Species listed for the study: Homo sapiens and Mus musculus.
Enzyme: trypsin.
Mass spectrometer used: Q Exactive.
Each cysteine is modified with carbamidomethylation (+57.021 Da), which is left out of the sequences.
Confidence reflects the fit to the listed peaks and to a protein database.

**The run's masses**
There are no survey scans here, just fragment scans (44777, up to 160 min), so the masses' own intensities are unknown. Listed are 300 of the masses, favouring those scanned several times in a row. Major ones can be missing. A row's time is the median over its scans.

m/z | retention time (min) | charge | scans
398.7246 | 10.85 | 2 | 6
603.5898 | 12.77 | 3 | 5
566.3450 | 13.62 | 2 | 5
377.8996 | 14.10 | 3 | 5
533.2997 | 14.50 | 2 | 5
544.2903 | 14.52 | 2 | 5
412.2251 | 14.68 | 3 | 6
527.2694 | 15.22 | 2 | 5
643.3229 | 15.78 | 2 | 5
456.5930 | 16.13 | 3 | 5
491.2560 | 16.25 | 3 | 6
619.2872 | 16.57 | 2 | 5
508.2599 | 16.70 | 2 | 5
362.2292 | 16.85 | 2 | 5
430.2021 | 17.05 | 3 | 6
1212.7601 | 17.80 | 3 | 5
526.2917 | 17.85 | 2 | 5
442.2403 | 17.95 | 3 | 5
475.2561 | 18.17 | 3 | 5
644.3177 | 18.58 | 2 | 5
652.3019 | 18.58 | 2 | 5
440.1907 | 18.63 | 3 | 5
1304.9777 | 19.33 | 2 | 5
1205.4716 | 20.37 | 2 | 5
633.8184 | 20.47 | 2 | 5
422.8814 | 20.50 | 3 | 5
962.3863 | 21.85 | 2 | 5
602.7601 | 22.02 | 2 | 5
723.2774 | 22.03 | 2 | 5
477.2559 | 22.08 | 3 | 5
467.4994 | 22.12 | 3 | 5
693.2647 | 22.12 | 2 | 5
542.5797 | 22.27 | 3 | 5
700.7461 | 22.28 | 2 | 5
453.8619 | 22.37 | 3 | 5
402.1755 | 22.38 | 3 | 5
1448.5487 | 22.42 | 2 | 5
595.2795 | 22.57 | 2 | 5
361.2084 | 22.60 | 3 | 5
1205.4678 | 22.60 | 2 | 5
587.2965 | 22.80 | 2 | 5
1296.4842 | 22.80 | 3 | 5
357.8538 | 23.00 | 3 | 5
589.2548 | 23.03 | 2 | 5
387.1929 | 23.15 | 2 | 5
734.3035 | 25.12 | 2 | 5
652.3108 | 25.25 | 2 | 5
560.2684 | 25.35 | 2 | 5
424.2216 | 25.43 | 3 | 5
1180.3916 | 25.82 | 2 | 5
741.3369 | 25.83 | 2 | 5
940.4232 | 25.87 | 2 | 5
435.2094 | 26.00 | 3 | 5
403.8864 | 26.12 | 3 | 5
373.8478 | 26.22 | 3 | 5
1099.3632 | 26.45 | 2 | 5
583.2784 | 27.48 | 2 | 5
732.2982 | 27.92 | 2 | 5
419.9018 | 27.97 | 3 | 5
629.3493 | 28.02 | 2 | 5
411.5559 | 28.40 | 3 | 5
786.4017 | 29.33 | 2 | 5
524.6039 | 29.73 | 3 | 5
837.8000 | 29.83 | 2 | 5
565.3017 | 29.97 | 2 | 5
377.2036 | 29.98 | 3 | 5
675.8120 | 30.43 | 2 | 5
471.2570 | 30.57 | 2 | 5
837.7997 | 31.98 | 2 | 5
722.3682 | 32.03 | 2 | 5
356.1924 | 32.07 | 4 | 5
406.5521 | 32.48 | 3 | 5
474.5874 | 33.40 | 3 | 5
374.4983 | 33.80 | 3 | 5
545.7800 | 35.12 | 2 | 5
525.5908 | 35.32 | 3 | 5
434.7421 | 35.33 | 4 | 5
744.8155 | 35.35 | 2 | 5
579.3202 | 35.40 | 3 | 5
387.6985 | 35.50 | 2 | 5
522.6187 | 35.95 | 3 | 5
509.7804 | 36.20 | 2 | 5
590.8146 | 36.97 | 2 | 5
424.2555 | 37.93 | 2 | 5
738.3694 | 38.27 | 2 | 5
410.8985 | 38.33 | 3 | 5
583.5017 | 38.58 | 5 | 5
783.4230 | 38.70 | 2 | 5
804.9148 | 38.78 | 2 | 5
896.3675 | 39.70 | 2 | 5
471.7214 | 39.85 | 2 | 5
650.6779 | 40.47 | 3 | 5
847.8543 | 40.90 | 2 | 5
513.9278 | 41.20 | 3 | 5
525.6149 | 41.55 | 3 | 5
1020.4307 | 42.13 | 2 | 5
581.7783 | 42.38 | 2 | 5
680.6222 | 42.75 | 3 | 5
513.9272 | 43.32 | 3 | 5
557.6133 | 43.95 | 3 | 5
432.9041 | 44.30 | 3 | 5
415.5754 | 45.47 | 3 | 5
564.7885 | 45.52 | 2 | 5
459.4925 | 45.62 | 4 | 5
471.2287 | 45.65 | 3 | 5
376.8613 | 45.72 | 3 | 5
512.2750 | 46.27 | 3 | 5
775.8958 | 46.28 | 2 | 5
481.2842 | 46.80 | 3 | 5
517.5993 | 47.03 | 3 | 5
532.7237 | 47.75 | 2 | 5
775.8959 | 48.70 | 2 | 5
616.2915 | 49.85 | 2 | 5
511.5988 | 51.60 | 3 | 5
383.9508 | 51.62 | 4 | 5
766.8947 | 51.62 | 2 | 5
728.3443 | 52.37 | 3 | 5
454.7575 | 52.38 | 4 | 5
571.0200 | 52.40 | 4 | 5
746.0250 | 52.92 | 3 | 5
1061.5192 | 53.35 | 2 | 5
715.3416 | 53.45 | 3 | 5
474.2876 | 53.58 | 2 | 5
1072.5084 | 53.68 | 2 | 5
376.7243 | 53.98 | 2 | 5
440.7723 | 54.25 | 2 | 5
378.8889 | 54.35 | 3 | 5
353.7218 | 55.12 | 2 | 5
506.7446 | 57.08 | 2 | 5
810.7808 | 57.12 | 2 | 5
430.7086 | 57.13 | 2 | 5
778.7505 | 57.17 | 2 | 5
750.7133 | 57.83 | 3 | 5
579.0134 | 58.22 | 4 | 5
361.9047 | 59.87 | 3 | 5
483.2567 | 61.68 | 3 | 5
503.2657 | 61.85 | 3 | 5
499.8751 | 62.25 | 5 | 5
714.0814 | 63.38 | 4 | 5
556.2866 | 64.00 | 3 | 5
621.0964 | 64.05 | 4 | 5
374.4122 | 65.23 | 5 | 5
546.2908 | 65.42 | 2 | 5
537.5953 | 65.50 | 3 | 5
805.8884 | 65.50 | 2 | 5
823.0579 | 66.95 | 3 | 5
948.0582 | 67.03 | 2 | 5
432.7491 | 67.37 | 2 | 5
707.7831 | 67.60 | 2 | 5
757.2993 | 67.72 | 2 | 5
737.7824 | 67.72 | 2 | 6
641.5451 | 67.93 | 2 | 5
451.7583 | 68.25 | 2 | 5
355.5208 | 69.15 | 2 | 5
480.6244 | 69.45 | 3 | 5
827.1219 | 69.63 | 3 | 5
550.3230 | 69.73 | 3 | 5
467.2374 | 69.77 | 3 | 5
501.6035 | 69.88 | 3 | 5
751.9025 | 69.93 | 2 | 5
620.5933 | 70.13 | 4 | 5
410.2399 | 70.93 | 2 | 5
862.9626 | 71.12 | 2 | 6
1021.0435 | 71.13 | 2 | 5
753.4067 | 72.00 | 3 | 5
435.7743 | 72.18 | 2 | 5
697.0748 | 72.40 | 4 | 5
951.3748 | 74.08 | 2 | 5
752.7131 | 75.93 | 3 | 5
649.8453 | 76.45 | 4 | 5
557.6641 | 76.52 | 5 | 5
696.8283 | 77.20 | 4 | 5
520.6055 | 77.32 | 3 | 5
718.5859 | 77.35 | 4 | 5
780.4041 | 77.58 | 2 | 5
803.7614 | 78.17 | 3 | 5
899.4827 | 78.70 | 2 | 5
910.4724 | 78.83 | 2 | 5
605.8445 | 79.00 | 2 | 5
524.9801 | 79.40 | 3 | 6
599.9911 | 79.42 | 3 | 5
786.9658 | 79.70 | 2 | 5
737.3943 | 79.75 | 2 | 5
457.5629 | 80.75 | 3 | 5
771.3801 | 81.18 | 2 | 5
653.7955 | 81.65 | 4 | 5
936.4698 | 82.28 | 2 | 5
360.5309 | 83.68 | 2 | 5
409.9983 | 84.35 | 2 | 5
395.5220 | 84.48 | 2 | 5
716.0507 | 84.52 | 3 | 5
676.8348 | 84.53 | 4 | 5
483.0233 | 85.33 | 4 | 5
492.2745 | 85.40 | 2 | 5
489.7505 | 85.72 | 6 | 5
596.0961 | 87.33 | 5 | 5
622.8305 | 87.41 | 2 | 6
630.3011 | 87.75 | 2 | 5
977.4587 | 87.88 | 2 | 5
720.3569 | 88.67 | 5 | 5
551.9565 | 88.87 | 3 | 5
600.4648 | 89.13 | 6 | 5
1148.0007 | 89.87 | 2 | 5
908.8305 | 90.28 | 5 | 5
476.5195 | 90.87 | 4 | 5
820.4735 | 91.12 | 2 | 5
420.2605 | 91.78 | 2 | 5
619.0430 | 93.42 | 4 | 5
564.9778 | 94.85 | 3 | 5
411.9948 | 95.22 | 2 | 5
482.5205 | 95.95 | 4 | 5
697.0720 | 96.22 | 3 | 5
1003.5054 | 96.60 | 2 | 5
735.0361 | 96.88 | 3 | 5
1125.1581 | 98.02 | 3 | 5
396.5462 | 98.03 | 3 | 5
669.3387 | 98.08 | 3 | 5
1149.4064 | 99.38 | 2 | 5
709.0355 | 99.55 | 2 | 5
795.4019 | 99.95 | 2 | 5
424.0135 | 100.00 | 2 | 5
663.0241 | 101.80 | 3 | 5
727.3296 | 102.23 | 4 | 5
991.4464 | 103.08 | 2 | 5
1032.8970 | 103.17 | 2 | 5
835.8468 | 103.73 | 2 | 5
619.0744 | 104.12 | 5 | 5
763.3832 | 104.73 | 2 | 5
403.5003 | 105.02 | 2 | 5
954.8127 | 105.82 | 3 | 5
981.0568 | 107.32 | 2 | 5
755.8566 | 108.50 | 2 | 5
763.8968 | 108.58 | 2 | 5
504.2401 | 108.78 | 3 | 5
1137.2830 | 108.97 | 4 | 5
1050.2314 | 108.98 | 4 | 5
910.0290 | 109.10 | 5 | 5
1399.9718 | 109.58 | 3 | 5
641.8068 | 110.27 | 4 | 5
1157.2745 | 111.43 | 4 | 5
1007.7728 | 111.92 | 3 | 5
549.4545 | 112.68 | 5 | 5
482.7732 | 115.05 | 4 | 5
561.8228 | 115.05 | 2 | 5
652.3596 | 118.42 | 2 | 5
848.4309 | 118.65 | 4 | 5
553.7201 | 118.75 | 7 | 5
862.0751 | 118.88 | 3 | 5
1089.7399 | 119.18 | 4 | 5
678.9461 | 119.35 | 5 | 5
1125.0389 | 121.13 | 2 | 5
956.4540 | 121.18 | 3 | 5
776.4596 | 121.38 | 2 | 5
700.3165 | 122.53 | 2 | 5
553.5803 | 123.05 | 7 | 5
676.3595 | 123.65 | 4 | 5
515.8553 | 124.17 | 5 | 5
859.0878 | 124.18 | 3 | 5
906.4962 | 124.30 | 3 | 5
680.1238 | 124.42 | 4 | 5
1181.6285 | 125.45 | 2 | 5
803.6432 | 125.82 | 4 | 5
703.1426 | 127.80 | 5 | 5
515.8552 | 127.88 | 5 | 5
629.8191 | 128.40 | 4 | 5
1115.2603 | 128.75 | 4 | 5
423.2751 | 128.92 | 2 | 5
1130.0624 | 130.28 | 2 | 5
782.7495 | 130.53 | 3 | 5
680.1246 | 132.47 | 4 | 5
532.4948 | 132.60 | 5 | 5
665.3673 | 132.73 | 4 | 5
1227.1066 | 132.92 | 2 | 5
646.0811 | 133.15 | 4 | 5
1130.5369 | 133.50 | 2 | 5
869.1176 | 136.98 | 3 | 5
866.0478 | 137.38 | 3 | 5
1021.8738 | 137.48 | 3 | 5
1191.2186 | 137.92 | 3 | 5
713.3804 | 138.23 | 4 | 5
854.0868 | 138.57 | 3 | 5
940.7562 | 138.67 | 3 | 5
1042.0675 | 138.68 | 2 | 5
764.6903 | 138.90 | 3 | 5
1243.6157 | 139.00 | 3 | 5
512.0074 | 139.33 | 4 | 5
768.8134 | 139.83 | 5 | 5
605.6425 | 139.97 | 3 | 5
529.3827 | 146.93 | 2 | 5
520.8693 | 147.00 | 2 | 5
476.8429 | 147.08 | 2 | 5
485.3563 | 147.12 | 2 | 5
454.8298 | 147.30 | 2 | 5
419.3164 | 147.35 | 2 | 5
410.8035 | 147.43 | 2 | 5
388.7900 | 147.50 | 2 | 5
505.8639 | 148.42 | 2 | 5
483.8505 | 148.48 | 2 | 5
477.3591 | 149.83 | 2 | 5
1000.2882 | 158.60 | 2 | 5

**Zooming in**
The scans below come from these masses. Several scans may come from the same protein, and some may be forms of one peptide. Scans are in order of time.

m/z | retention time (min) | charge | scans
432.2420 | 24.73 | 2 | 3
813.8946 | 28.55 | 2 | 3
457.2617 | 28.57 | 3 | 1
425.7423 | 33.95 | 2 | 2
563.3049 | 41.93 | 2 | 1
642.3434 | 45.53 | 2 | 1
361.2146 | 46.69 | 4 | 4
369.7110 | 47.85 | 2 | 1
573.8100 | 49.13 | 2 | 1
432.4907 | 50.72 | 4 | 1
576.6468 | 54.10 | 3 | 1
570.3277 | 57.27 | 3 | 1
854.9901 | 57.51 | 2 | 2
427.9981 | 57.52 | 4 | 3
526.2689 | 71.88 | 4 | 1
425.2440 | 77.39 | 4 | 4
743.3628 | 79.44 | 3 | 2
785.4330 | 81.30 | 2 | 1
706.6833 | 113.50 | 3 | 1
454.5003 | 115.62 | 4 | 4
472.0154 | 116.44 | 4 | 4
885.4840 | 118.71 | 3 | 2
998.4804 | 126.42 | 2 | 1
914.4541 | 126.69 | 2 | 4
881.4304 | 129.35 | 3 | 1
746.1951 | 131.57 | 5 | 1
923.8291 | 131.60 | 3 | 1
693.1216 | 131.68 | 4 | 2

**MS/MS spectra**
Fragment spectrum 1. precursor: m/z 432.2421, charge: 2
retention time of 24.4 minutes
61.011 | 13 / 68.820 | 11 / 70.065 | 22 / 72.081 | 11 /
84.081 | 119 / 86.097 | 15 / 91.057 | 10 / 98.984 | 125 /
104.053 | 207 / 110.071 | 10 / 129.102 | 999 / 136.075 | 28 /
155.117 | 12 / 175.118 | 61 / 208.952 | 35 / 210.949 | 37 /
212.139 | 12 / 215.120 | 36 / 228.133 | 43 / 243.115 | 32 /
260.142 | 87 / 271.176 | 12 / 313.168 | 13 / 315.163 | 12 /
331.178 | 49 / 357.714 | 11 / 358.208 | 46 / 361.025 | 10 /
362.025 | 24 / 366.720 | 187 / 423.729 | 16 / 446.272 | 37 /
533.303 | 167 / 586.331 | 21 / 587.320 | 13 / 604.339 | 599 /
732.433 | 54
Peptide: MKASGTLR
Certainty: very high, 99%
Protein: Large ribosomal subunit protein eL20 (RPL18A, Q02543, Homo sapiens)
Peak labels: immonium K-NH3 (84.08), immonium L/I (86.10), immonium M (104.05), y1 (175.12), b2-NH3 (243.12), b2 (260.14), y2-NH3 (271.18), b3-H2O (313.17), b3 (331.18), y7-H2O++ (357.71), y7-NH3++ (358.21), y7++ (366.72), parent-NH3++ (423.73), y4 (446.27), y5 (533.30), y6-H2O (586.33), y6 (604.34), y7 (732.43)

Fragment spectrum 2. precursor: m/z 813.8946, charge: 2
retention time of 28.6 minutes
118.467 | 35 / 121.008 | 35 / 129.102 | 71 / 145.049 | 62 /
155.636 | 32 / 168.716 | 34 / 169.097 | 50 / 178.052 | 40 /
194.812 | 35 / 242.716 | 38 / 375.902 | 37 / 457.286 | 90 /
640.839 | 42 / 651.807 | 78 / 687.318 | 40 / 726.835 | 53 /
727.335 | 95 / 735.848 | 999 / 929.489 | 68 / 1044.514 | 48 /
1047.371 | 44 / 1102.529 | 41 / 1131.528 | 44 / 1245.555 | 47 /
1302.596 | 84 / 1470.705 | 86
Peptide: GVPAGNSDTEGGQPGRK
Certainty: high, 90%
Protein: Apoptotic chromatin condensation inducer in the nucleus (ACIN1, Q9UKV3, Homo sapiens)
Peak labels: a2 (129.10), int(PA) (169.10), y4 (457.29), y13++ (651.81), y14++ (687.32), y15-H2O++ (726.84), y15-NH3++ (727.34), y15++ (735.85), y9 (929.49), y10 (1044.51), y11 (1131.53), y13 (1302.60), y15 (1470.71)

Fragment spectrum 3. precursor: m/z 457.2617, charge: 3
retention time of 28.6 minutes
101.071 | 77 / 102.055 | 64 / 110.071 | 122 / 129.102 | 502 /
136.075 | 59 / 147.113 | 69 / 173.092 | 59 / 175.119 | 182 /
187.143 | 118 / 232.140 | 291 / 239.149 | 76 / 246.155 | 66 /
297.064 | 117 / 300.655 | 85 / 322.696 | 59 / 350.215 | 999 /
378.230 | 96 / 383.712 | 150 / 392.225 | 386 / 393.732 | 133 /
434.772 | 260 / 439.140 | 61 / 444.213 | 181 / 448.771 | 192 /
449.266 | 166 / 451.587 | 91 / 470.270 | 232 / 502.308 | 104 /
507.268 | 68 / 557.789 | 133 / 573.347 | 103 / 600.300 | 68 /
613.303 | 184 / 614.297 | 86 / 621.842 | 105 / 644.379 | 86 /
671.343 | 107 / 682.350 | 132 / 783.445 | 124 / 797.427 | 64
Peptide: QRQAELAAQKAR
Certainty: very high, 99%
Protein: Arginine and glutamate-rich protein 1 (ARGLU1, Q9NWB6, Homo sapiens)
Peak labels: a1 (101.07), immonium E (102.06), y1 (175.12), y2 (246.16), y6++ (322.70), parent-NH3+++ (451.59), y9-H2O++ (470.27), y4 (502.31), y5 (573.35), b5 (613.30), y6 (644.38), b7 (797.43)

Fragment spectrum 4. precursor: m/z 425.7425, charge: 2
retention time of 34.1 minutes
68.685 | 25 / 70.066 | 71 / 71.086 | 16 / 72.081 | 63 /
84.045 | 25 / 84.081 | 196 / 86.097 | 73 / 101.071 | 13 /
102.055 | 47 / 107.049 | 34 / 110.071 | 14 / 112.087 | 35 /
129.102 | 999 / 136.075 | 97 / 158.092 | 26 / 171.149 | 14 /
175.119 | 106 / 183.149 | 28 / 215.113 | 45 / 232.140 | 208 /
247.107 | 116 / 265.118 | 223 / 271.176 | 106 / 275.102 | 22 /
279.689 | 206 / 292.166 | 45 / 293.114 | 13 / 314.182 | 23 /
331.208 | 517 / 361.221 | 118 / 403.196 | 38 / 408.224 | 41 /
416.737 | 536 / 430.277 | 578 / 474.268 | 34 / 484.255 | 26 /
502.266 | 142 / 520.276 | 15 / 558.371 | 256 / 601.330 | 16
Peptide: EYKVVGR
Certainty: very high, 99%
Protein: Large ribosomal subunit protein eL20 (RPL18A, Q02543, Homo sapiens)
Peak labels: immonium V (72.08), immonium E-H2O (84.05), immonium K-NH3 (84.08), a1 (102.06), immonium R-NH3 (112.09), immonium Y (136.08), y1-NH3 (158.09), y1 (175.12), y2-NH3 (215.11), y2 (232.14), a2 (265.12), y5-NH3++ (271.18), b2-H2O (275.10), y5++ (279.69), int(YK) (292.17), b2 (293.11), y3-NH3 (314.18), y3 (331.21), y6++ (361.22), b3-H2O (403.20), parent-H2O++ (416.74), y4 (430.28), b4-H2O (502.27), b4 (520.28), y5 (558.37), b5-H2O (601.33)

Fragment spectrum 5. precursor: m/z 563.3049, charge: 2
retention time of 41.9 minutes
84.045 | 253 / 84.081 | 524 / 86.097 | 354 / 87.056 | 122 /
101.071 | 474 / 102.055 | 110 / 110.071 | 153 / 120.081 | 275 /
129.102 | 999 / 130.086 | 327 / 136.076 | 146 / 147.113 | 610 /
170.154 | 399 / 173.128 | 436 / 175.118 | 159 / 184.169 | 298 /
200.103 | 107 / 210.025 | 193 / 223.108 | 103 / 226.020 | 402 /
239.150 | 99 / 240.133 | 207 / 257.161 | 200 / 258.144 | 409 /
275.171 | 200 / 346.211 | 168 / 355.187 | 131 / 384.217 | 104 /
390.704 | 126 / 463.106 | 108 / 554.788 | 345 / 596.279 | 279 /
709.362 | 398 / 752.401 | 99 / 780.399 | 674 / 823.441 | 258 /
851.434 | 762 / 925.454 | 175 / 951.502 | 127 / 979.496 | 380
Peptide: (pyro)-QRQAELAAQK
Certainty: very high, 99%
Protein: Arginine and glutamate-rich protein 1 (ARGLU1, Q9NWB6, Homo sapiens)
Peak labels: a1 (84.05), immonium K-NH3 (84.08), immonium L/I (86.10), immonium Q (101.07), immonium E (102.06), y1-H2O (129.10), y1-NH3 (130.09), y1 (147.11), int(QA) (200.10), y2-H2O (257.16), y2-NH3 (258.14), y2 (275.17), y3 (346.21), b6++ (355.19), b7++ (390.70), parent-NH3++ (554.79), b5 (596.28), b6 (709.36), a7 (752.40), b7 (780.40), a8 (823.44), b8 (851.43), a9 (951.50), b9 (979.50)

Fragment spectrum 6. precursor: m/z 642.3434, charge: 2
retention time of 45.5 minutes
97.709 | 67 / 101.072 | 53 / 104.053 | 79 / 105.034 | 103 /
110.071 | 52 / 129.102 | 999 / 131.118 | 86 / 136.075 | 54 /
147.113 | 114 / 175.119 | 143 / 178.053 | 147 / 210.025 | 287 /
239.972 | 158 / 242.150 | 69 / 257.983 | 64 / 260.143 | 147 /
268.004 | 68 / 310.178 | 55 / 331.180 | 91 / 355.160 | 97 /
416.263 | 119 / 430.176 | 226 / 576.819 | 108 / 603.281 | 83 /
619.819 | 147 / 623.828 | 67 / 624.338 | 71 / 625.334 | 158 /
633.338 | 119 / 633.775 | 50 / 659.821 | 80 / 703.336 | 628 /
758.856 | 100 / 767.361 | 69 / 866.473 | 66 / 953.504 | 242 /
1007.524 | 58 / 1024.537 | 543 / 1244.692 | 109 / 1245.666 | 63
Relative to scan 1, this peptide measures about 420.20 Da heavier. Recurring here: that scan's b2 and b3. Shifted by that mass, divided by the ion's charge: scan 1's y4 to 866.47 (y7 here), y5 to 953.50 (y8 here), y6 to 1024.54 (y9 here), y7++ to 576.82 (y10++ here).
Peptide: MKASGTLREYK
Certainty: very high, 99%
Protein: Large ribosomal subunit protein eL20 (RPL18A, Q02543, Homo sapiens)
Peak labels: immonium M (104.05), y1-H2O (129.10), immonium Y (136.08), y1 (147.11), b2 (260.14), y2 (310.18), b3 (331.18), y10++ (576.82), parent-H2O++ (633.34), y7 (866.47), y8 (953.50), y9-NH3 (1007.52), y9 (1024.54)

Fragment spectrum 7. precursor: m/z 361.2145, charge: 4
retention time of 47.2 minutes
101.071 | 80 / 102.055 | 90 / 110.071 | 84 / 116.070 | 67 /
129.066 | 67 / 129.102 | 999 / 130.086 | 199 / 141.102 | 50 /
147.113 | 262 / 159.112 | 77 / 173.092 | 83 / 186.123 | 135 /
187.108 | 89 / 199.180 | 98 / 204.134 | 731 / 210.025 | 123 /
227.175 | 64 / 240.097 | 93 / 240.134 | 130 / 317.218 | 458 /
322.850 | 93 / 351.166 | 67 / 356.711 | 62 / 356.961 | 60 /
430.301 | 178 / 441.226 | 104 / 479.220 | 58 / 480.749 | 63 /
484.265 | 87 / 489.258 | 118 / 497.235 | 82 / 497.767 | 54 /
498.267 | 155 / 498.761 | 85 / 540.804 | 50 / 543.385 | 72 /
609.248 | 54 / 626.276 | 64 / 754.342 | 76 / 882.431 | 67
Peptide: QQKEEQKIILGK
Certainty: high, 90%
Protein: Arginine and glutamate-rich protein 1 (ARGLU1, Q9NWB6, Homo sapiens)
Peak labels: a1 (101.07), immonium E (102.06), y1-H2O (129.10), y1-NH3 (130.09), y1 (147.11), y3++ (159.11), y2-H2O (186.12), y2-NH3 (187.11), int(II-CO) (199.18), y2 (204.13), int(II) (227.18), b2-NH3 (240.10), y3 (317.22), parent-H2O++++ (356.71), parent-NH3++++ (356.96), y4 (430.30), b7-H2O++ (441.23), b4-NH3 (497.24), b8-H2O++ (497.77), y5 (543.39), b5-NH3 (626.28), b6-NH3 (754.34), b7-NH3 (882.43)

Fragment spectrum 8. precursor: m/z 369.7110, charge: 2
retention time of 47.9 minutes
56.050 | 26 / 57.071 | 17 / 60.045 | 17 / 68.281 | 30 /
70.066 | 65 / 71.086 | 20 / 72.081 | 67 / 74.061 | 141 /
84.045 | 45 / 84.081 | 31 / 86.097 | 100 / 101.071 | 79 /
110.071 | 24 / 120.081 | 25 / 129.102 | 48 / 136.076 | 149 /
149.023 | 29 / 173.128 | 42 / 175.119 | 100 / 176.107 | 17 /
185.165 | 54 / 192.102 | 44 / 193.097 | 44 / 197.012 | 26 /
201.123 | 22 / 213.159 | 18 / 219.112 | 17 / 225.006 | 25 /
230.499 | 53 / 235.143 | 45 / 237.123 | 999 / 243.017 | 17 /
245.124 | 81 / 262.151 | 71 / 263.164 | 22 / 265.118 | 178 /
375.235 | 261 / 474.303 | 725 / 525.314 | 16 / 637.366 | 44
Peptide: unknown

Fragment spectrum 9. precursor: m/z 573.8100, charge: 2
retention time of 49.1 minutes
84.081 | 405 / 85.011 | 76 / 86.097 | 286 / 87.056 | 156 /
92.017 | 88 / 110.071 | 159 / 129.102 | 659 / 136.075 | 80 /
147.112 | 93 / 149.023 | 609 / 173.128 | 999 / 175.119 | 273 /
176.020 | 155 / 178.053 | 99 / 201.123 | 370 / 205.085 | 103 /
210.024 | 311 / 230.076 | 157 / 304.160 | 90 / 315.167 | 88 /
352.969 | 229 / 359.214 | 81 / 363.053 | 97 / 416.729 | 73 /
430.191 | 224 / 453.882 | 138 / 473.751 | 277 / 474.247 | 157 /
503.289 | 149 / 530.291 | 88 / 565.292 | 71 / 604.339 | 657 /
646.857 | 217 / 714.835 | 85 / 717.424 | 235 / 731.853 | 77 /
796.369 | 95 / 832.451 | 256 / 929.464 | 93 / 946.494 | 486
Peptide: SLNDITAKER
Certainty: very high, 99%
Protein: ATP synthase peripheral stalk subunit OSCP, mitochondrial (ATP5PO, P48047, Homo sapiens)
Peak labels: immonium K-NH3 (84.08), immonium L/I (86.10), immonium N (87.06), a2 (173.13), y1 (175.12), b2 (201.12), int(ND) (230.08), y2 (304.16), b3 (315.17), y6++ (359.21), y7++ (416.73), b4 (430.19), y8++ (473.75), y4 (503.29), y9++ (530.29), parent-NH3++ (565.29), y5 (604.34), y6 (717.42), y7 (832.45), y8-NH3 (929.46), y8 (946.49)

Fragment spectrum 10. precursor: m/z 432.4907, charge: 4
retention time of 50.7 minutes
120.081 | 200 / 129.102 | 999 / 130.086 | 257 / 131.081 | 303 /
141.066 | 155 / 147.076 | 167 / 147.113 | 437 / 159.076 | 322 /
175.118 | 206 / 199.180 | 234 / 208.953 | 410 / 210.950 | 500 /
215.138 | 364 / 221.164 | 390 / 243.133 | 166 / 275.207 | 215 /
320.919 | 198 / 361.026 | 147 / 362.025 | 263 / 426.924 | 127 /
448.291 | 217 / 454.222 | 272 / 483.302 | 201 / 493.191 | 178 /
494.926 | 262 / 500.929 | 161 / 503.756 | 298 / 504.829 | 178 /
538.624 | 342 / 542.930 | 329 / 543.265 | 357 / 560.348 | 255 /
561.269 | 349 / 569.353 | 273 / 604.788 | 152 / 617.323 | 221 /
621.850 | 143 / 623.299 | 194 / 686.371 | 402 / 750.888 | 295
Peptide: ILEENNRKIAEAQAK
Certainty: high, 90%
Protein: Arginine and glutamate-rich protein 1 (ARGLU1, Q9NWB6, Homo sapiens)
Peak labels: y1-H2O (129.10), y1-NH3 (130.09), y1 (147.11), a2 (199.18), y13+++ (500.93), y14+++ (538.62), y6 (617.32), y11++ (621.85), y12++ (686.37), y13++ (750.89)

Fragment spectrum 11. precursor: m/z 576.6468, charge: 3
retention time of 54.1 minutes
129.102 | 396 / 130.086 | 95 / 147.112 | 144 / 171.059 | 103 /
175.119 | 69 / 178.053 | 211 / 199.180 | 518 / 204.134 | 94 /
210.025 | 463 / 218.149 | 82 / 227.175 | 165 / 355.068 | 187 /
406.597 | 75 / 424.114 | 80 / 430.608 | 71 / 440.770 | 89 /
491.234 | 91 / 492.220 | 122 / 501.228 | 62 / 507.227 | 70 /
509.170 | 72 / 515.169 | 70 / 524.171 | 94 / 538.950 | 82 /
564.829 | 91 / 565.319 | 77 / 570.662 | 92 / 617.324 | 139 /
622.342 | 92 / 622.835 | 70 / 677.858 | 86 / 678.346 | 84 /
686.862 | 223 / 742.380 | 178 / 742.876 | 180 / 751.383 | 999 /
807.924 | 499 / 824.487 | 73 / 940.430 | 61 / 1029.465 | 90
Peptide: ILEENN(deam)RKIAEAQAK
Certainty: low, 50%
Not ruled out: ILEEN(deam)NRKIAEAQAK [low, 45%]
The doubt is over which residue is modified.
Protein: Arginine and glutamate-rich protein 1 (ARGLU1, Q9NWB6, Homo sapiens)
Peak labels for the first candidate: y1-H2O (129.10), y1-NH3 (130.09), y1 (147.11), a2 (199.18), y2 (218.15), b2 (227.18), y14+++ (538.95), y10++ (565.32), y6 (617.32), y11++ (622.34), y12-H2O++ (677.86), y12-NH3++ (678.35), y12++ (686.86), y13-H2O++ (742.38), y13-NH3++ (742.88), y13++ (751.38), y14++ (807.92)

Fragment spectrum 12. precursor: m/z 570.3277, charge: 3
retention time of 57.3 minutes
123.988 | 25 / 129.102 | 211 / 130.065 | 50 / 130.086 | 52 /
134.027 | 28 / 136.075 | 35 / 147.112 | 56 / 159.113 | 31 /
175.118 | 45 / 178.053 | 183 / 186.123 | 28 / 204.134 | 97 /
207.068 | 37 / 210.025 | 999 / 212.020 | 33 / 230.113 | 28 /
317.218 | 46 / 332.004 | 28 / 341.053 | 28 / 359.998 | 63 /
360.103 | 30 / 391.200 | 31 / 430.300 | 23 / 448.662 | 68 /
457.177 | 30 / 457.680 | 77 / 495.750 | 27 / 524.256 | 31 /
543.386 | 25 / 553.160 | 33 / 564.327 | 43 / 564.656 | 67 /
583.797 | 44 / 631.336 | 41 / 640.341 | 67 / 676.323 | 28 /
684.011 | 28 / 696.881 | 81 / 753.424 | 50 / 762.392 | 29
Compared with scan 7, this peptide measures about 267.13 Da heavier. Recurring here: that scan's y1, y2, y3, y3++, y4 and y5.
Peptide: (pyro)-QRQQKEEQKIILGK
Certainty: very high, 99%
Protein: Arginine and glutamate-rich protein 1 (ARGLU1, Q9NWB6, Homo sapiens)
Peak labels: y1-H2O (129.10), y1-NH3 (130.09), y1 (147.11), y3++ (159.11), y2-H2O (186.12), y2 (204.13), y3 (317.22), b6++ (391.20), y4 (430.30), b4 (524.26), y5 (543.39), parent-H2O+++ (564.33), parent-NH3+++ (564.66), b9++ (583.80), b10-H2O++ (631.34), b10++ (640.34), b11++ (696.88), b12++ (753.42)

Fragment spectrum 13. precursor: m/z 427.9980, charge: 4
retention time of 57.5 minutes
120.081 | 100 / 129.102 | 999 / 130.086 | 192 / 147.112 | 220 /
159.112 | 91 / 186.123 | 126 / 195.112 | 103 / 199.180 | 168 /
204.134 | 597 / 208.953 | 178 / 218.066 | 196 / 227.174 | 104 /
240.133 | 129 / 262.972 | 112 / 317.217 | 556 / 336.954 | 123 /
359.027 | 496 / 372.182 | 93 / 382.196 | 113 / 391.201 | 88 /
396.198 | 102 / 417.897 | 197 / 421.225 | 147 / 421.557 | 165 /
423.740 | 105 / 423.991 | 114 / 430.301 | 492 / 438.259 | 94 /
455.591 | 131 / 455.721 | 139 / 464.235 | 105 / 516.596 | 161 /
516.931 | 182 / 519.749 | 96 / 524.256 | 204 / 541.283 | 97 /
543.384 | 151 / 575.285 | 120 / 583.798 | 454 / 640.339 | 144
Same neutral mass as scan 12, at another charge and at about the same time. Recurring here: that scan's b9++, b10++, y1, y2, y3, y3++, y4 and y5.
Peptide: (pyro)-QRQQKEEQKIILGK
Certainty: very high, 99%
Protein: Arginine and glutamate-rich protein 1 (ARGLU1, Q9NWB6, Homo sapiens)
Peak labels: y1-H2O (129.10), y1-NH3 (130.09), y1 (147.11), y3++ (159.11), y2-H2O (186.12), int(II-CO) (199.18), y2 (204.13), int(II) (227.17), y3 (317.22), b6-H2O++ (382.20), b6++ (391.20), b3 (396.20), parent-NH3++++ (423.74), parent-NH3++++ M+1 (423.99), y4 (430.30), b7++ (455.72), b8++ (519.75), b4 (524.26), y5 (543.38), b9-NH3++ (575.29), b9++ (583.80), b10++ (640.34)

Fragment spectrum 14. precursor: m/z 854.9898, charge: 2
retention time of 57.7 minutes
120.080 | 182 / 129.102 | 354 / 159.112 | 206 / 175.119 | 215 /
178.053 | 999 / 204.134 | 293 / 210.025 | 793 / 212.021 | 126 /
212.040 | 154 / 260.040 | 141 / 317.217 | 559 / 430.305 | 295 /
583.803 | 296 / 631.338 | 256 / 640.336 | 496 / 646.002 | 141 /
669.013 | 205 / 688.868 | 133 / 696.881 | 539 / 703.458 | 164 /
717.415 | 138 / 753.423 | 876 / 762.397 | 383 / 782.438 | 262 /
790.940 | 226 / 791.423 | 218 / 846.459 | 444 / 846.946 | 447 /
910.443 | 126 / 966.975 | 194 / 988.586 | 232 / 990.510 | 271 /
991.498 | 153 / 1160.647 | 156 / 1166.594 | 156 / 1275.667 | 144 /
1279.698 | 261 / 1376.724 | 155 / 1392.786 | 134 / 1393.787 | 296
Same neutral mass as scan 13, in a different charge state and at about the same time. The peaks in common include scan 13's b9++, b10++, y2, y3 and y4.
Peptide: (pyro)-QRQQKEEQKIILGK
Certainty: high, 90%
Protein: Arginine and glutamate-rich protein 1 (ARGLU1, Q9NWB6, Homo sapiens)
Peak labels: y1-H2O (129.10), y2 (204.13), y3 (317.22), y4 (430.31), b9++ (583.80), b10-H2O++ (631.34), b10++ (640.34), b11++ (696.88), b12++ (753.42), parent-NH3++ (846.46), b7 (910.44), b9 (1166.59), b10 (1279.70), b11 (1392.79)

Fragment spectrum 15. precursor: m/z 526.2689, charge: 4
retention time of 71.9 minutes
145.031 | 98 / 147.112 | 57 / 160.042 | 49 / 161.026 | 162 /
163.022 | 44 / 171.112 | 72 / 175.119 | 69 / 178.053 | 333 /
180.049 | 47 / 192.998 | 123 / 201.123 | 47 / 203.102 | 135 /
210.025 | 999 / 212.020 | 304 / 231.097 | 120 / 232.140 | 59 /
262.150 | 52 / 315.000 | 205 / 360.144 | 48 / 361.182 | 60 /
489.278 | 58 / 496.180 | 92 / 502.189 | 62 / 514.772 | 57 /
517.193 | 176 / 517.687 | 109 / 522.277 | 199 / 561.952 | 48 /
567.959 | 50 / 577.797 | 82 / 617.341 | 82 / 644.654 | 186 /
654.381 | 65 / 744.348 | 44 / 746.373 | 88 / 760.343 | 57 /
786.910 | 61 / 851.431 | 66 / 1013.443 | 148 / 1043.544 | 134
Peptide: GITEECLKQPSLEQKEGR
Certainty: very high, 99%
Protein: Apoptotic chromatin condensation inducer in the nucleus (ACIN1, Q9UKV3, Homo sapiens)
Peak labels: b2 (171.11), y1 (175.12), y2 (232.14), y3 (361.18), y4 (489.28), y9++ (522.28), y14+++ (567.96), y10-NH3++ (577.80), y5 (617.34), y16+++ (644.65), y6 (746.37), y13++ (786.91), y14++ (851.43), y9 (1043.54)

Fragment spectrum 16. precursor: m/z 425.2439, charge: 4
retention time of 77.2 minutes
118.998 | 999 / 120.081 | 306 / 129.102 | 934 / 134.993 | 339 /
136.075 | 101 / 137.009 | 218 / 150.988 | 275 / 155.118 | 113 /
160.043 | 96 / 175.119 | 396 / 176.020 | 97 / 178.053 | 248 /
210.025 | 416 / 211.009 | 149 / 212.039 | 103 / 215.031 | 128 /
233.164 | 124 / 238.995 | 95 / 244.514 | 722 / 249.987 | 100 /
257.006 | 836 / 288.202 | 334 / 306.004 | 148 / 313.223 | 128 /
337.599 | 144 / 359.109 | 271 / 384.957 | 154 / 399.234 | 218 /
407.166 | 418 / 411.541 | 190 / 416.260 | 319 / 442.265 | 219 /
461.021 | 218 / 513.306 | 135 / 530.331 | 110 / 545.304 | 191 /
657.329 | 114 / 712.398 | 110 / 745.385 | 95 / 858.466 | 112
Peptide: KIAEAQAKLAEEQLR
Certainty: very high, 99%
Protein: Arginine and glutamate-rich protein 1 (ARGLU1, Q9NWB6, Homo sapiens)
Peak labels: y1 (175.12), y2 (288.20), b3 (313.22), y3-NH3 (399.23), y3 (416.26), b4 (442.27), b5 (513.31), y4 (545.30), b7 (712.40), y6 (745.39), y7 (858.47)

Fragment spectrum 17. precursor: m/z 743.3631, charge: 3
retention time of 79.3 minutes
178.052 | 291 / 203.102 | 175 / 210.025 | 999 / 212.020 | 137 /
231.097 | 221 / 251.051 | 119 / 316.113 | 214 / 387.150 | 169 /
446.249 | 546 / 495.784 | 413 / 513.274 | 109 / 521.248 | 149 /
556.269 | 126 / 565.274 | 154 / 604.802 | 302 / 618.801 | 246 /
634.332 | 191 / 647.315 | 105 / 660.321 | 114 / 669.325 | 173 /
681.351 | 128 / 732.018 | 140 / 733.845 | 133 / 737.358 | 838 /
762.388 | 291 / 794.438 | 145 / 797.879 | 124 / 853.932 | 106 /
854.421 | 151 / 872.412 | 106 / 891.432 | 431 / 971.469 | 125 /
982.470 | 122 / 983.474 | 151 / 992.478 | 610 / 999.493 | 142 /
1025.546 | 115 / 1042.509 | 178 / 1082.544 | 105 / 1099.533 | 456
Peptide: TEELNREVAGHTEQLQMSR
Certainty: very high, 99%
Protein: Keratin, type I cytoskeletal 19 (KRT19, P08727, Homo sapiens) (or a close relative)
Peak labels: a2 (203.10), b2 (231.10), int(ELNR) (513.27), y4 (521.25), y9-H2O++ (556.27), y9++ (565.27), b11++ (618.80), y5 (634.33), b12-H2O++ (660.32), b12++ (669.33), b13++ (733.85), parent-H2O+++ (737.36), y6 (762.39), b14++ (797.88), b15++ (854.42), b7 (872.41), y7 (891.43), b8 (971.47), y8 (992.48), y17++ (999.49), b9 (1042.51), b10 (1099.53)

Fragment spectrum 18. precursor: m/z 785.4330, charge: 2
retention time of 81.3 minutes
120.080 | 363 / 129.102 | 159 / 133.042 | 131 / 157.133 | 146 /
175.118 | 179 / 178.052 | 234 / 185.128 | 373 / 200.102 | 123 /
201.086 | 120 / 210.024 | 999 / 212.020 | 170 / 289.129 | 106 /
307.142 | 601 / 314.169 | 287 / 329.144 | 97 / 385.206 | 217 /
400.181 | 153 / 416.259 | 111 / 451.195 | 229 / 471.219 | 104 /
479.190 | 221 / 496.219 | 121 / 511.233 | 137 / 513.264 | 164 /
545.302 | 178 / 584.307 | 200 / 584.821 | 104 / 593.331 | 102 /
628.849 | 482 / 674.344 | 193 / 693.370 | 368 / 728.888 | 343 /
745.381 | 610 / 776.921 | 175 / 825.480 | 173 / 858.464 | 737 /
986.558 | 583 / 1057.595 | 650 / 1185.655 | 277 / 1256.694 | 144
Against scan 16, the neutral mass is about 128.10 Da lighter. The peaks in common include scan 16's y1, y3, y4, y6 and y7. Moved by the same mass: scan 16's b3 to 185.13 (b2 here), b4 to 314.17 (b3 here), b5 to 385.21 (b4 here), b7 to 584.31 (b6 here).
Peptide: IAEAQAKLAEEQLR
Certainty: very high, 99%
Protein: Arginine and glutamate-rich protein 1 (ARGLU1, Q9NWB6, Homo sapiens)
Peak labels: a2 (157.13), y1 (175.12), b2 (185.13), int(AQ) (200.10), int(AE) (201.09), b3 (314.17), int(EAQ) (329.14), b4 (385.21), int(AEAQ) (400.18), y3 (416.26), b5 (513.26), y4 (545.30), b6 (584.31), y10-NH3++ (584.82), y10++ (593.33), y11++ (628.85), y5 (674.34), y12++ (693.37), y13++ (728.89), y6 (745.38), parent-NH3++ (776.92), b8 (825.48), y7 (858.46), y8 (986.56), y9 (1057.60), y10 (1185.66), y11 (1256.69)

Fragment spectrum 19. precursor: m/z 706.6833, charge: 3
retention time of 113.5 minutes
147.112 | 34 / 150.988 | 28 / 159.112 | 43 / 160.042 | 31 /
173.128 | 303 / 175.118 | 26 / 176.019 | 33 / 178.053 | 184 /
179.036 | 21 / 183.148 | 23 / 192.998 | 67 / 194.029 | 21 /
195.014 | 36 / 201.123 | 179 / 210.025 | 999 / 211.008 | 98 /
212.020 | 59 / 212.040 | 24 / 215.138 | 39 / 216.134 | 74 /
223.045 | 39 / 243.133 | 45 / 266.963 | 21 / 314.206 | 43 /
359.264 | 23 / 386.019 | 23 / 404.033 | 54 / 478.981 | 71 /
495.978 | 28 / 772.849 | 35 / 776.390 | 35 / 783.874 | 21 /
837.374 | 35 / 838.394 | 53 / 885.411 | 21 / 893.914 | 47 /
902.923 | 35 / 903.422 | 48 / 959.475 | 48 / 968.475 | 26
Peptide: SLLEGQEDHYNN(deam)LSASKVL
Certainty: very low, 25%
Not ruled out: SLLEGQEDHYN(deam)NLSASKVL [very low, 25%]
The doubt is over which residue is modified.
Protein: Keratin, type I cytoskeletal 19 (KRT19, P08727, Homo sapiens) (or a close relative), if the peptide is right
Peak labels for the first candidate: a2 (173.13), b2 (201.12), y4-NH3++ (215.14), b3 (314.21), y3 (359.26), y15++ (838.39), y16-H2O++ (893.91), y16++ (902.92), y16++ M+1 (903.42)

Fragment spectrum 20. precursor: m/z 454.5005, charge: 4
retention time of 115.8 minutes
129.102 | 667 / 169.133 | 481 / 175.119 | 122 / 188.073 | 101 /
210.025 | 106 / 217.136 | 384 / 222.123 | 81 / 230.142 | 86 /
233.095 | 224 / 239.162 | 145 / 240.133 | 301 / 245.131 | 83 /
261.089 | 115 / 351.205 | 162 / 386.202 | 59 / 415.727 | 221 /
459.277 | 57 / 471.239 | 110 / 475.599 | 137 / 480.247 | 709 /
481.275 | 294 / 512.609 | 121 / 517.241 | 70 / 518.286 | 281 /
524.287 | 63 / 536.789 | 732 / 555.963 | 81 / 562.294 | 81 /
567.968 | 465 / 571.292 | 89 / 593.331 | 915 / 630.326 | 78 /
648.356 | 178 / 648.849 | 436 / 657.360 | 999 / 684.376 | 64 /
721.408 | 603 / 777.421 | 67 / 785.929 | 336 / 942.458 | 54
Peptide: IMEKQLLEELERQR
Certainty: very high, 99%
Protein: Arginine and glutamate-rich protein 1 (ARGLU1, Q9NWB6, Homo sapiens)
Peak labels: y1 (175.12), a2 (217.14), y3++ (230.14), int(ME-CO) (233.10), b2 (245.13), int(ME) (261.09), y5++ (351.21), int(EKQ) (386.20), y6++ (415.73), y3 (459.28), y7-H2O++ (471.24), y7++ (480.25), y11+++ (481.28), int(MEKQ) (517.24), y12+++ (524.29), y8++ (536.79), y13+++ (567.97), y4-NH3 (571.29), y9++ (593.33), b5 (630.33), y10-H2O++ (648.36), y10-NH3++ (648.85), y10++ (657.36), y5-NH3 (684.38), y11++ (721.41), y12-NH3++ (777.42), y12++ (785.93), y7-NH3 (942.46)

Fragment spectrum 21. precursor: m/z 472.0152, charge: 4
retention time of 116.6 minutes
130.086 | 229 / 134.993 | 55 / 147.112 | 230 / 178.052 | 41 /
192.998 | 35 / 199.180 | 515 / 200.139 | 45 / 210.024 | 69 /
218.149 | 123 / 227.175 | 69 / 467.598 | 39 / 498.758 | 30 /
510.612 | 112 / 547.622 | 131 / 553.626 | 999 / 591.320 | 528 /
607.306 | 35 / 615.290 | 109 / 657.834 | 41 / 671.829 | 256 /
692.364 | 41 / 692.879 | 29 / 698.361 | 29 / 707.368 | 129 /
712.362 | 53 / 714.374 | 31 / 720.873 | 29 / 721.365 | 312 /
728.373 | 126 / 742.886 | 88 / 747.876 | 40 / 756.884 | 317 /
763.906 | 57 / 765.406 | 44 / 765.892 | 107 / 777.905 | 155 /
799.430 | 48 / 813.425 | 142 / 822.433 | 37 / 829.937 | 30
Peptide: LIEEETARRVEELVAK
Certainty: high, 90%
Protein: Arginine and glutamate-rich protein 1 (ARGLU1, Q9NWB6, Homo sapiens)
Peak labels: y1-NH3 (130.09), y1 (147.11), a2 (199.18), y2-H2O (200.14), y2 (218.15), b2 (227.18), y12+++ (467.60), y13+++ (510.61), y14+++ (553.63), y15+++ (591.32), b12++ (728.37), y14++ (829.94)

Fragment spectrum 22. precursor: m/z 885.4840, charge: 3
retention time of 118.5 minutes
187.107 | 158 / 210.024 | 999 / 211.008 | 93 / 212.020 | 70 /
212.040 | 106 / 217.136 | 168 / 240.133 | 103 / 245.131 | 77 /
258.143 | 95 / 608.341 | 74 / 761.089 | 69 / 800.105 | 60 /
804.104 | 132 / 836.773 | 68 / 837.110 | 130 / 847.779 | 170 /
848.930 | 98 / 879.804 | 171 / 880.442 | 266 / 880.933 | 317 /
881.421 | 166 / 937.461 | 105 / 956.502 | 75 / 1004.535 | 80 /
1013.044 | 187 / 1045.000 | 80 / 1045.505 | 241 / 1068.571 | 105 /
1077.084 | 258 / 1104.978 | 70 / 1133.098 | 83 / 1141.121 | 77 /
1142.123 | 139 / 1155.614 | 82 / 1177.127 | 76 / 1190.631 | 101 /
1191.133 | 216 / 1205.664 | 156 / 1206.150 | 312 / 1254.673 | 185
Against scan 20, this peptide measures about 839.46 Da heavier. Recurring here: scan 20's b2. Shifted by that mass, divided by the ion's charge: scan 20's y8++ to 956.50 (y16++ here), y9++ to 1013.04 (y17++ here), y10++ to 1077.08 (y18++ here), y11++ to 1141.12 (y19++ here), y11+++ to 761.09 (y19+++ here).
Peptide: IMEKQLLEELERQRQAELAAQK
Certainty: high, 90%
Protein: Arginine and glutamate-rich protein 1 (ARGLU1, Q9NWB6, Homo sapiens)
Peak labels: a2 (217.14), b2 (245.13), y2-NH3 (258.14), y19+++ (761.09), y20+++ (804.10), y21+++ (847.78), parent-NH3+++ (879.80), y16++ (956.50), y17-NH3++ (1004.54), y17++ (1013.04), y18-NH3++ (1068.57), y18++ (1077.08), y19++ (1141.12), b20++ (1190.63), b20++ M+1 (1191.13), y20++ (1205.66), b21++ (1254.67)

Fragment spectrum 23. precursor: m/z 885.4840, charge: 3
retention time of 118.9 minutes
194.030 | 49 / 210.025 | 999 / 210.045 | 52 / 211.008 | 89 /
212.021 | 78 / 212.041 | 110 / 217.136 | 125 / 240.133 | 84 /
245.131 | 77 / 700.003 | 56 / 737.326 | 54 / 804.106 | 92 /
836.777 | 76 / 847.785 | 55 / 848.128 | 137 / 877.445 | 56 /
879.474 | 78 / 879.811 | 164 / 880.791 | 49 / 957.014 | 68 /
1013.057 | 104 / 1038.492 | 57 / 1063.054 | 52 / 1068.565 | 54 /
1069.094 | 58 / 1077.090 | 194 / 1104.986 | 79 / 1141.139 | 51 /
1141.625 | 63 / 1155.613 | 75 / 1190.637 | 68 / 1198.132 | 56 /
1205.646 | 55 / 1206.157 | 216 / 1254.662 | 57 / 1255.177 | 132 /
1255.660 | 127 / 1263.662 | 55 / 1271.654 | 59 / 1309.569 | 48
Same precursor as scan 22 and at about the same time. Shared peaks include that scan's b20++, b21++, y17++, y18++, y19++, y20++, y20+++ and y21+++.
Peptide: IMEKQLLEELERQRQAELAAQK
Certainty: high, 90%
Protein: Arginine and glutamate-rich protein 1 (ARGLU1, Q9NWB6, Homo sapiens)
Peak labels: a2 (217.14), b2 (245.13), y20+++ (804.11), y21+++ (847.79), parent-H2O+++ (879.47), parent-NH3+++ (879.81), y17++ (1013.06), b17++ (1063.05), y18-NH3++ (1068.57), y18++ (1077.09), y19++ (1141.14), b20++ (1190.64), y20++ (1205.65), b21++ (1254.66)

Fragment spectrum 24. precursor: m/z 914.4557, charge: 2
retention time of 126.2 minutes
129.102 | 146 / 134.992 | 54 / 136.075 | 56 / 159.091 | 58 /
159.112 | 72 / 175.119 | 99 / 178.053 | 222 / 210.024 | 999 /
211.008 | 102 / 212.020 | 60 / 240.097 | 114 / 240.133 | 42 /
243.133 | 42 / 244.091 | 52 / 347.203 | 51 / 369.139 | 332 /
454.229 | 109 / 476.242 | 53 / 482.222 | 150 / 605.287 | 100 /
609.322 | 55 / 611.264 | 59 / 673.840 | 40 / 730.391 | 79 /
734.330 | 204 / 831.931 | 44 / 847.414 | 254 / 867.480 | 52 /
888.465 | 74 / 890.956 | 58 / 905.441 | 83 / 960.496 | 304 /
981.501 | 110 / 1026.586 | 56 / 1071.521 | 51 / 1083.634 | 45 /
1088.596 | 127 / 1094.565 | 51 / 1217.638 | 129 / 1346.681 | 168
Peptide: (pyro)-QQEIEEKLIEEETAR
Certainty: very high, 99%
Protein: Arginine and glutamate-rich protein 1 (ARGLU1, Q9NWB6, Homo sapiens)
Peak labels: y1 (175.12), b2 (240.10), int(EI) (243.13), y3 (347.20), b3 (369.14), a4 (454.23), y4 (476.24), b4 (482.22), y5 (605.29), y10++ (609.32), b5 (611.26), y11++ (673.84), y12++ (730.39), y6 (734.33), y7 (847.41), parent-H2O++ (905.44), y8 (960.50), b8 (981.50), y9 (1088.60), b9 (1094.57), y10 (1217.64), y11 (1346.68)

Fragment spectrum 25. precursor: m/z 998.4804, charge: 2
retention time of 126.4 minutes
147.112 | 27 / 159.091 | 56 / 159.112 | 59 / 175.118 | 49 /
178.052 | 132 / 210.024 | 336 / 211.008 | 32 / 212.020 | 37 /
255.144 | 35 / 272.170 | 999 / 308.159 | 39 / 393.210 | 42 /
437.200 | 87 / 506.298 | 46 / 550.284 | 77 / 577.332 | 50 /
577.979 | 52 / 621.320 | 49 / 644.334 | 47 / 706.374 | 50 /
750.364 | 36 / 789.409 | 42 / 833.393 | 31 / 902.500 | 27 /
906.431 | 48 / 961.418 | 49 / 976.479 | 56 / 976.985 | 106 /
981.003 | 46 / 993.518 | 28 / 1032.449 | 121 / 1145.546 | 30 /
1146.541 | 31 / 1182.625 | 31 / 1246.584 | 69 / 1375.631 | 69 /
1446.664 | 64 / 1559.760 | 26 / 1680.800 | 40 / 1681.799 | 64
Peptide: KSSSISEEKGDSDDEKPR at M+2
Certainty: high, 85%
Protein: Apoptotic chromatin condensation inducer in the nucleus (ACIN1, Q9UKV3, Homo sapiens)
Peak labels: y1 (175.12), y2-NH3 (255.14), y2 (272.17), y5 (644.33), y8 (961.42), y10 (1146.54)

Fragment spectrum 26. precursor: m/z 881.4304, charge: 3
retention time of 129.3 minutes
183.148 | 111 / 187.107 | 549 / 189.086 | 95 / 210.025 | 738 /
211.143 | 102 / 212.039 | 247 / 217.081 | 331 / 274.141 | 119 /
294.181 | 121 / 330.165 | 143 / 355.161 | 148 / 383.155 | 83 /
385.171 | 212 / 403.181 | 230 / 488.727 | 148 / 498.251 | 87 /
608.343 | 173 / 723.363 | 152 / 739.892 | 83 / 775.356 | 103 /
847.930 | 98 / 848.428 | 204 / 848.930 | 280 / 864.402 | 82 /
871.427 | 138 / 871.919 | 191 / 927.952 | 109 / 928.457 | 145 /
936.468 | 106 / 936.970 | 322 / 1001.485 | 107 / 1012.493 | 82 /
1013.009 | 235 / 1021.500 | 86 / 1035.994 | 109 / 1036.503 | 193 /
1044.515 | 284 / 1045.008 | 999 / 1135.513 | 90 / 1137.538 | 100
Peptide: not identified

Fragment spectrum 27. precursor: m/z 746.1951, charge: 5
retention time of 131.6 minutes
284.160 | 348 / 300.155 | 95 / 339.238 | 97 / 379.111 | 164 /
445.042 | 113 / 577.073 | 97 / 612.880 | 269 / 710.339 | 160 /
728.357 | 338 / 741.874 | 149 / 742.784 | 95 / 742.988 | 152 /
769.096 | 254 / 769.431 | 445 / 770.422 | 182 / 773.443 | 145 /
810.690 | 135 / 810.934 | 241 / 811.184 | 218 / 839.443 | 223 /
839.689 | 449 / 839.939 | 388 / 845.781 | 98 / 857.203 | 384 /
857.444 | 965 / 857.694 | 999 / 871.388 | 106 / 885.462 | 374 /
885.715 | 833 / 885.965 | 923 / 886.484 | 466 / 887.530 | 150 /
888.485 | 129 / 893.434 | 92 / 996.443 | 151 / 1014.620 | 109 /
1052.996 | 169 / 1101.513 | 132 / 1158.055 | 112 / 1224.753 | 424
Peptide: STLADYSAQKDLEPESDRSAQPLPLKIEELALAK
Certainty: low, 60%
Protein: Apoptotic chromatin condensation inducer in the nucleus (ACIN1, Q9UKV3, Homo sapiens), if the peptide is right
Peak labels: b3-H2O (284.16), y11++ (612.88), parent-NH3^5 (742.78), parent-NH3^5 M+1 (742.99), y21+++ (769.10), y21+++ M+1 (769.43), y7 (773.44), y9 (1014.62), y11 (1224.75)

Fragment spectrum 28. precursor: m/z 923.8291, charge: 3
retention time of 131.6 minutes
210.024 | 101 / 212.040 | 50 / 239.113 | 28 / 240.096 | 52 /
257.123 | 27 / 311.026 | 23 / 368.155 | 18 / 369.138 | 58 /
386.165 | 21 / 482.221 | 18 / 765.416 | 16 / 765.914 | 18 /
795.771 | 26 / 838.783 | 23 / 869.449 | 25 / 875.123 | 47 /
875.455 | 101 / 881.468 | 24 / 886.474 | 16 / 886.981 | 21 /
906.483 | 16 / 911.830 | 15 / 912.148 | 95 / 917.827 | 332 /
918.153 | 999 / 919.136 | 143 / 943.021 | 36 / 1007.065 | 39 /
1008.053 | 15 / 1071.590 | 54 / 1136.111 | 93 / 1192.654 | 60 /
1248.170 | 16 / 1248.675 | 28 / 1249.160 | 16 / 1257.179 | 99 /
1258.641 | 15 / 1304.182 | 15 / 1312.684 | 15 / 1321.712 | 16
Peptide: QQEIEEKLIEEETARRVEELVAK
Certainty: high, 90%
Protein: Arginine and glutamate-rich protein 1 (ARGLU1, Q9NWB6, Homo sapiens)
Peak labels: b2-H2O (239.11), b2-NH3 (240.10), b2 (257.12), b3-H2O (368.16), b3-NH3 (369.14), b3 (386.17), b4-NH3 (482.22), y13++ (765.42), y13++ M+1 (765.91), y15++ (886.47), y15++ M+1 (886.98), parent-H2O+++ (917.83), parent-NH3+++ (918.15), y16++ (943.02), y17++ (1007.07), y18++ (1071.59), y19++ (1136.11), y20++ (1192.65), y21-H2O++ (1248.17), y21-NH3++ (1248.68), y21++ (1257.18), y22-NH3++ (1312.68)

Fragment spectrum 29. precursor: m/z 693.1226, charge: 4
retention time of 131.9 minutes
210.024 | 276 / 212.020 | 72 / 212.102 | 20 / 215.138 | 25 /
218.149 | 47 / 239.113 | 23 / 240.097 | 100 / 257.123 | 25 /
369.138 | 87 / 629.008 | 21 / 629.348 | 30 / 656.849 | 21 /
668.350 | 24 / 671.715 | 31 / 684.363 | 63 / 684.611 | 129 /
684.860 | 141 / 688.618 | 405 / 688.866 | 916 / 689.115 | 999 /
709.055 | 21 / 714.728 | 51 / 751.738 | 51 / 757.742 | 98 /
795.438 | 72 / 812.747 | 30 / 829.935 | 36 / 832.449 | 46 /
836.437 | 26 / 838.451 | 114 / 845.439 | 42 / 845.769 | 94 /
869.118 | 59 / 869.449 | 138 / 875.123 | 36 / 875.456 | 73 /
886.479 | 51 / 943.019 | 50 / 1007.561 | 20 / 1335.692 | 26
Same neutral mass as scan 28, in a different charge state and at about the same time. The peaks in common include that scan's b2, y15++ and y16++.
Peptide: QQEIEEKLIEEETARRVEELVAK
Certainty: high, 90%
Protein: Arginine and glutamate-rich protein 1 (ARGLU1, Q9NWB6, Homo sapiens)
Peak labels: y2 (218.15), b2-H2O (239.11), b2-NH3 (240.10), b2 (257.12), b3-NH3 (369.14), y17+++ (671.72), parent-H2O++++ (688.62), parent-NH3++++ (688.87), parent-NH3++++ M+1 (689.12), y18+++ (714.73), y19+++ (757.74), y20+++ (795.44), y14++ (829.94), y21+++ (838.45), b22+++ (875.12), b22+++ M+1 (875.46), y15++ (886.48), y16++ (943.02)

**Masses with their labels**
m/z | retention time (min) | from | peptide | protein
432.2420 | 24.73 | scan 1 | MKASGTLR | RPL18A
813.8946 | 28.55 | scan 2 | GVPAGNSDTEGGQPGRK | ACIN1
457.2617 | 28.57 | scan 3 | QRQAELAAQKAR | ARGLU1
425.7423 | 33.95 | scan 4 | EYKVVGR | RPL18A
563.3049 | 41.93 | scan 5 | (pyro)-QRQAELAAQK | ARGLU1
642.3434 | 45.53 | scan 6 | MKASGTLREYK | RPL18A
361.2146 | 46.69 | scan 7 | QQKEEQKIILGK | ARGLU1
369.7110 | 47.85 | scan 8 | unknown | -
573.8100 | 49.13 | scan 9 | SLNDITAKER | ATP5PO
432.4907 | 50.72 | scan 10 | ILEENNRKIAEAQAK | ARGLU1
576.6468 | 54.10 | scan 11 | ILEENN(deam)RKIAEAQAK (site uncertain) | ARGLU1
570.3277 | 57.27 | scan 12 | (pyro)-QRQQKEEQKIILGK | ARGLU1
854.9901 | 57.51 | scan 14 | (pyro)-QRQQKEEQKIILGK | ARGLU1
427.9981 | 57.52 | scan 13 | (pyro)-QRQQKEEQKIILGK | ARGLU1
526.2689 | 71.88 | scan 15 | GITEECLKQPSLEQKEGR | ACIN1
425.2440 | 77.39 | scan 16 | KIAEAQAKLAEEQLR | ARGLU1
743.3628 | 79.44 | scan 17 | TEELNREVAGHTEQLQMSR | KRT19 (or a close relative)
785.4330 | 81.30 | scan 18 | IAEAQAKLAEEQLR | ARGLU1
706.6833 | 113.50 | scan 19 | SLLEGQEDHYNN(deam)LSASKVL (only a guess) | KRT19 (or a close relative), if the peptide is right
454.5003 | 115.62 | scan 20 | IMEKQLLEELERQR | ARGLU1
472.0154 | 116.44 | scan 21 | LIEEETARRVEELVAK | ARGLU1
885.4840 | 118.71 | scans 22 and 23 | IMEKQLLEELERQRQAELAAQK | ARGLU1
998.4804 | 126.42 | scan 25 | KSSSISEEKGDSDDEKPR at M+2 | ACIN1
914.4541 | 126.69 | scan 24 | (pyro)-QQEIEEKLIEEETAR | ARGLU1
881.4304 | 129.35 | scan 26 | unknown | -
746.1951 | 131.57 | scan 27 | STLADYSAQKDLEPESDRSAQPLPLKIEELALAK (uncertain) | ACIN1, if the peptide is right
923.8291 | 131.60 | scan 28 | QQEIEEKLIEEETARRVEELVAK | ARGLU1
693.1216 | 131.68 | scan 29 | QQEIEEKLIEEETARRVEELVAK | ARGLU1

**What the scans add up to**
- Scans 1, 4 and 6: 3 peptides of Large ribosomal subunit protein eL20 (RPL18A, Q02543, Homo sapiens). These scans cover residues 1-15 of its 176 residues.
- Scans 2, 15 and 25: 3 peptides of Apoptotic chromatin condensation inducer in the nucleus (ACIN1, Q9UKV3, Homo sapiens). These scans cover residues 205-222, 541-558 and 832-848 of its 1341 residues. Scan 27 may belong here too.
- Scans 3, 5, 7, 10, 11, 12, 13, 14, 16, 18, 20, 21, 22, 23, 24, 28 and 29: 12 peptides of Arginine and glutamate-rich protein 1 (ARGLU1, Q9NWB6, Homo sapiens). These scans cover residues 118-140, 167-190, 204-225 and 245-258 of its 273 residues.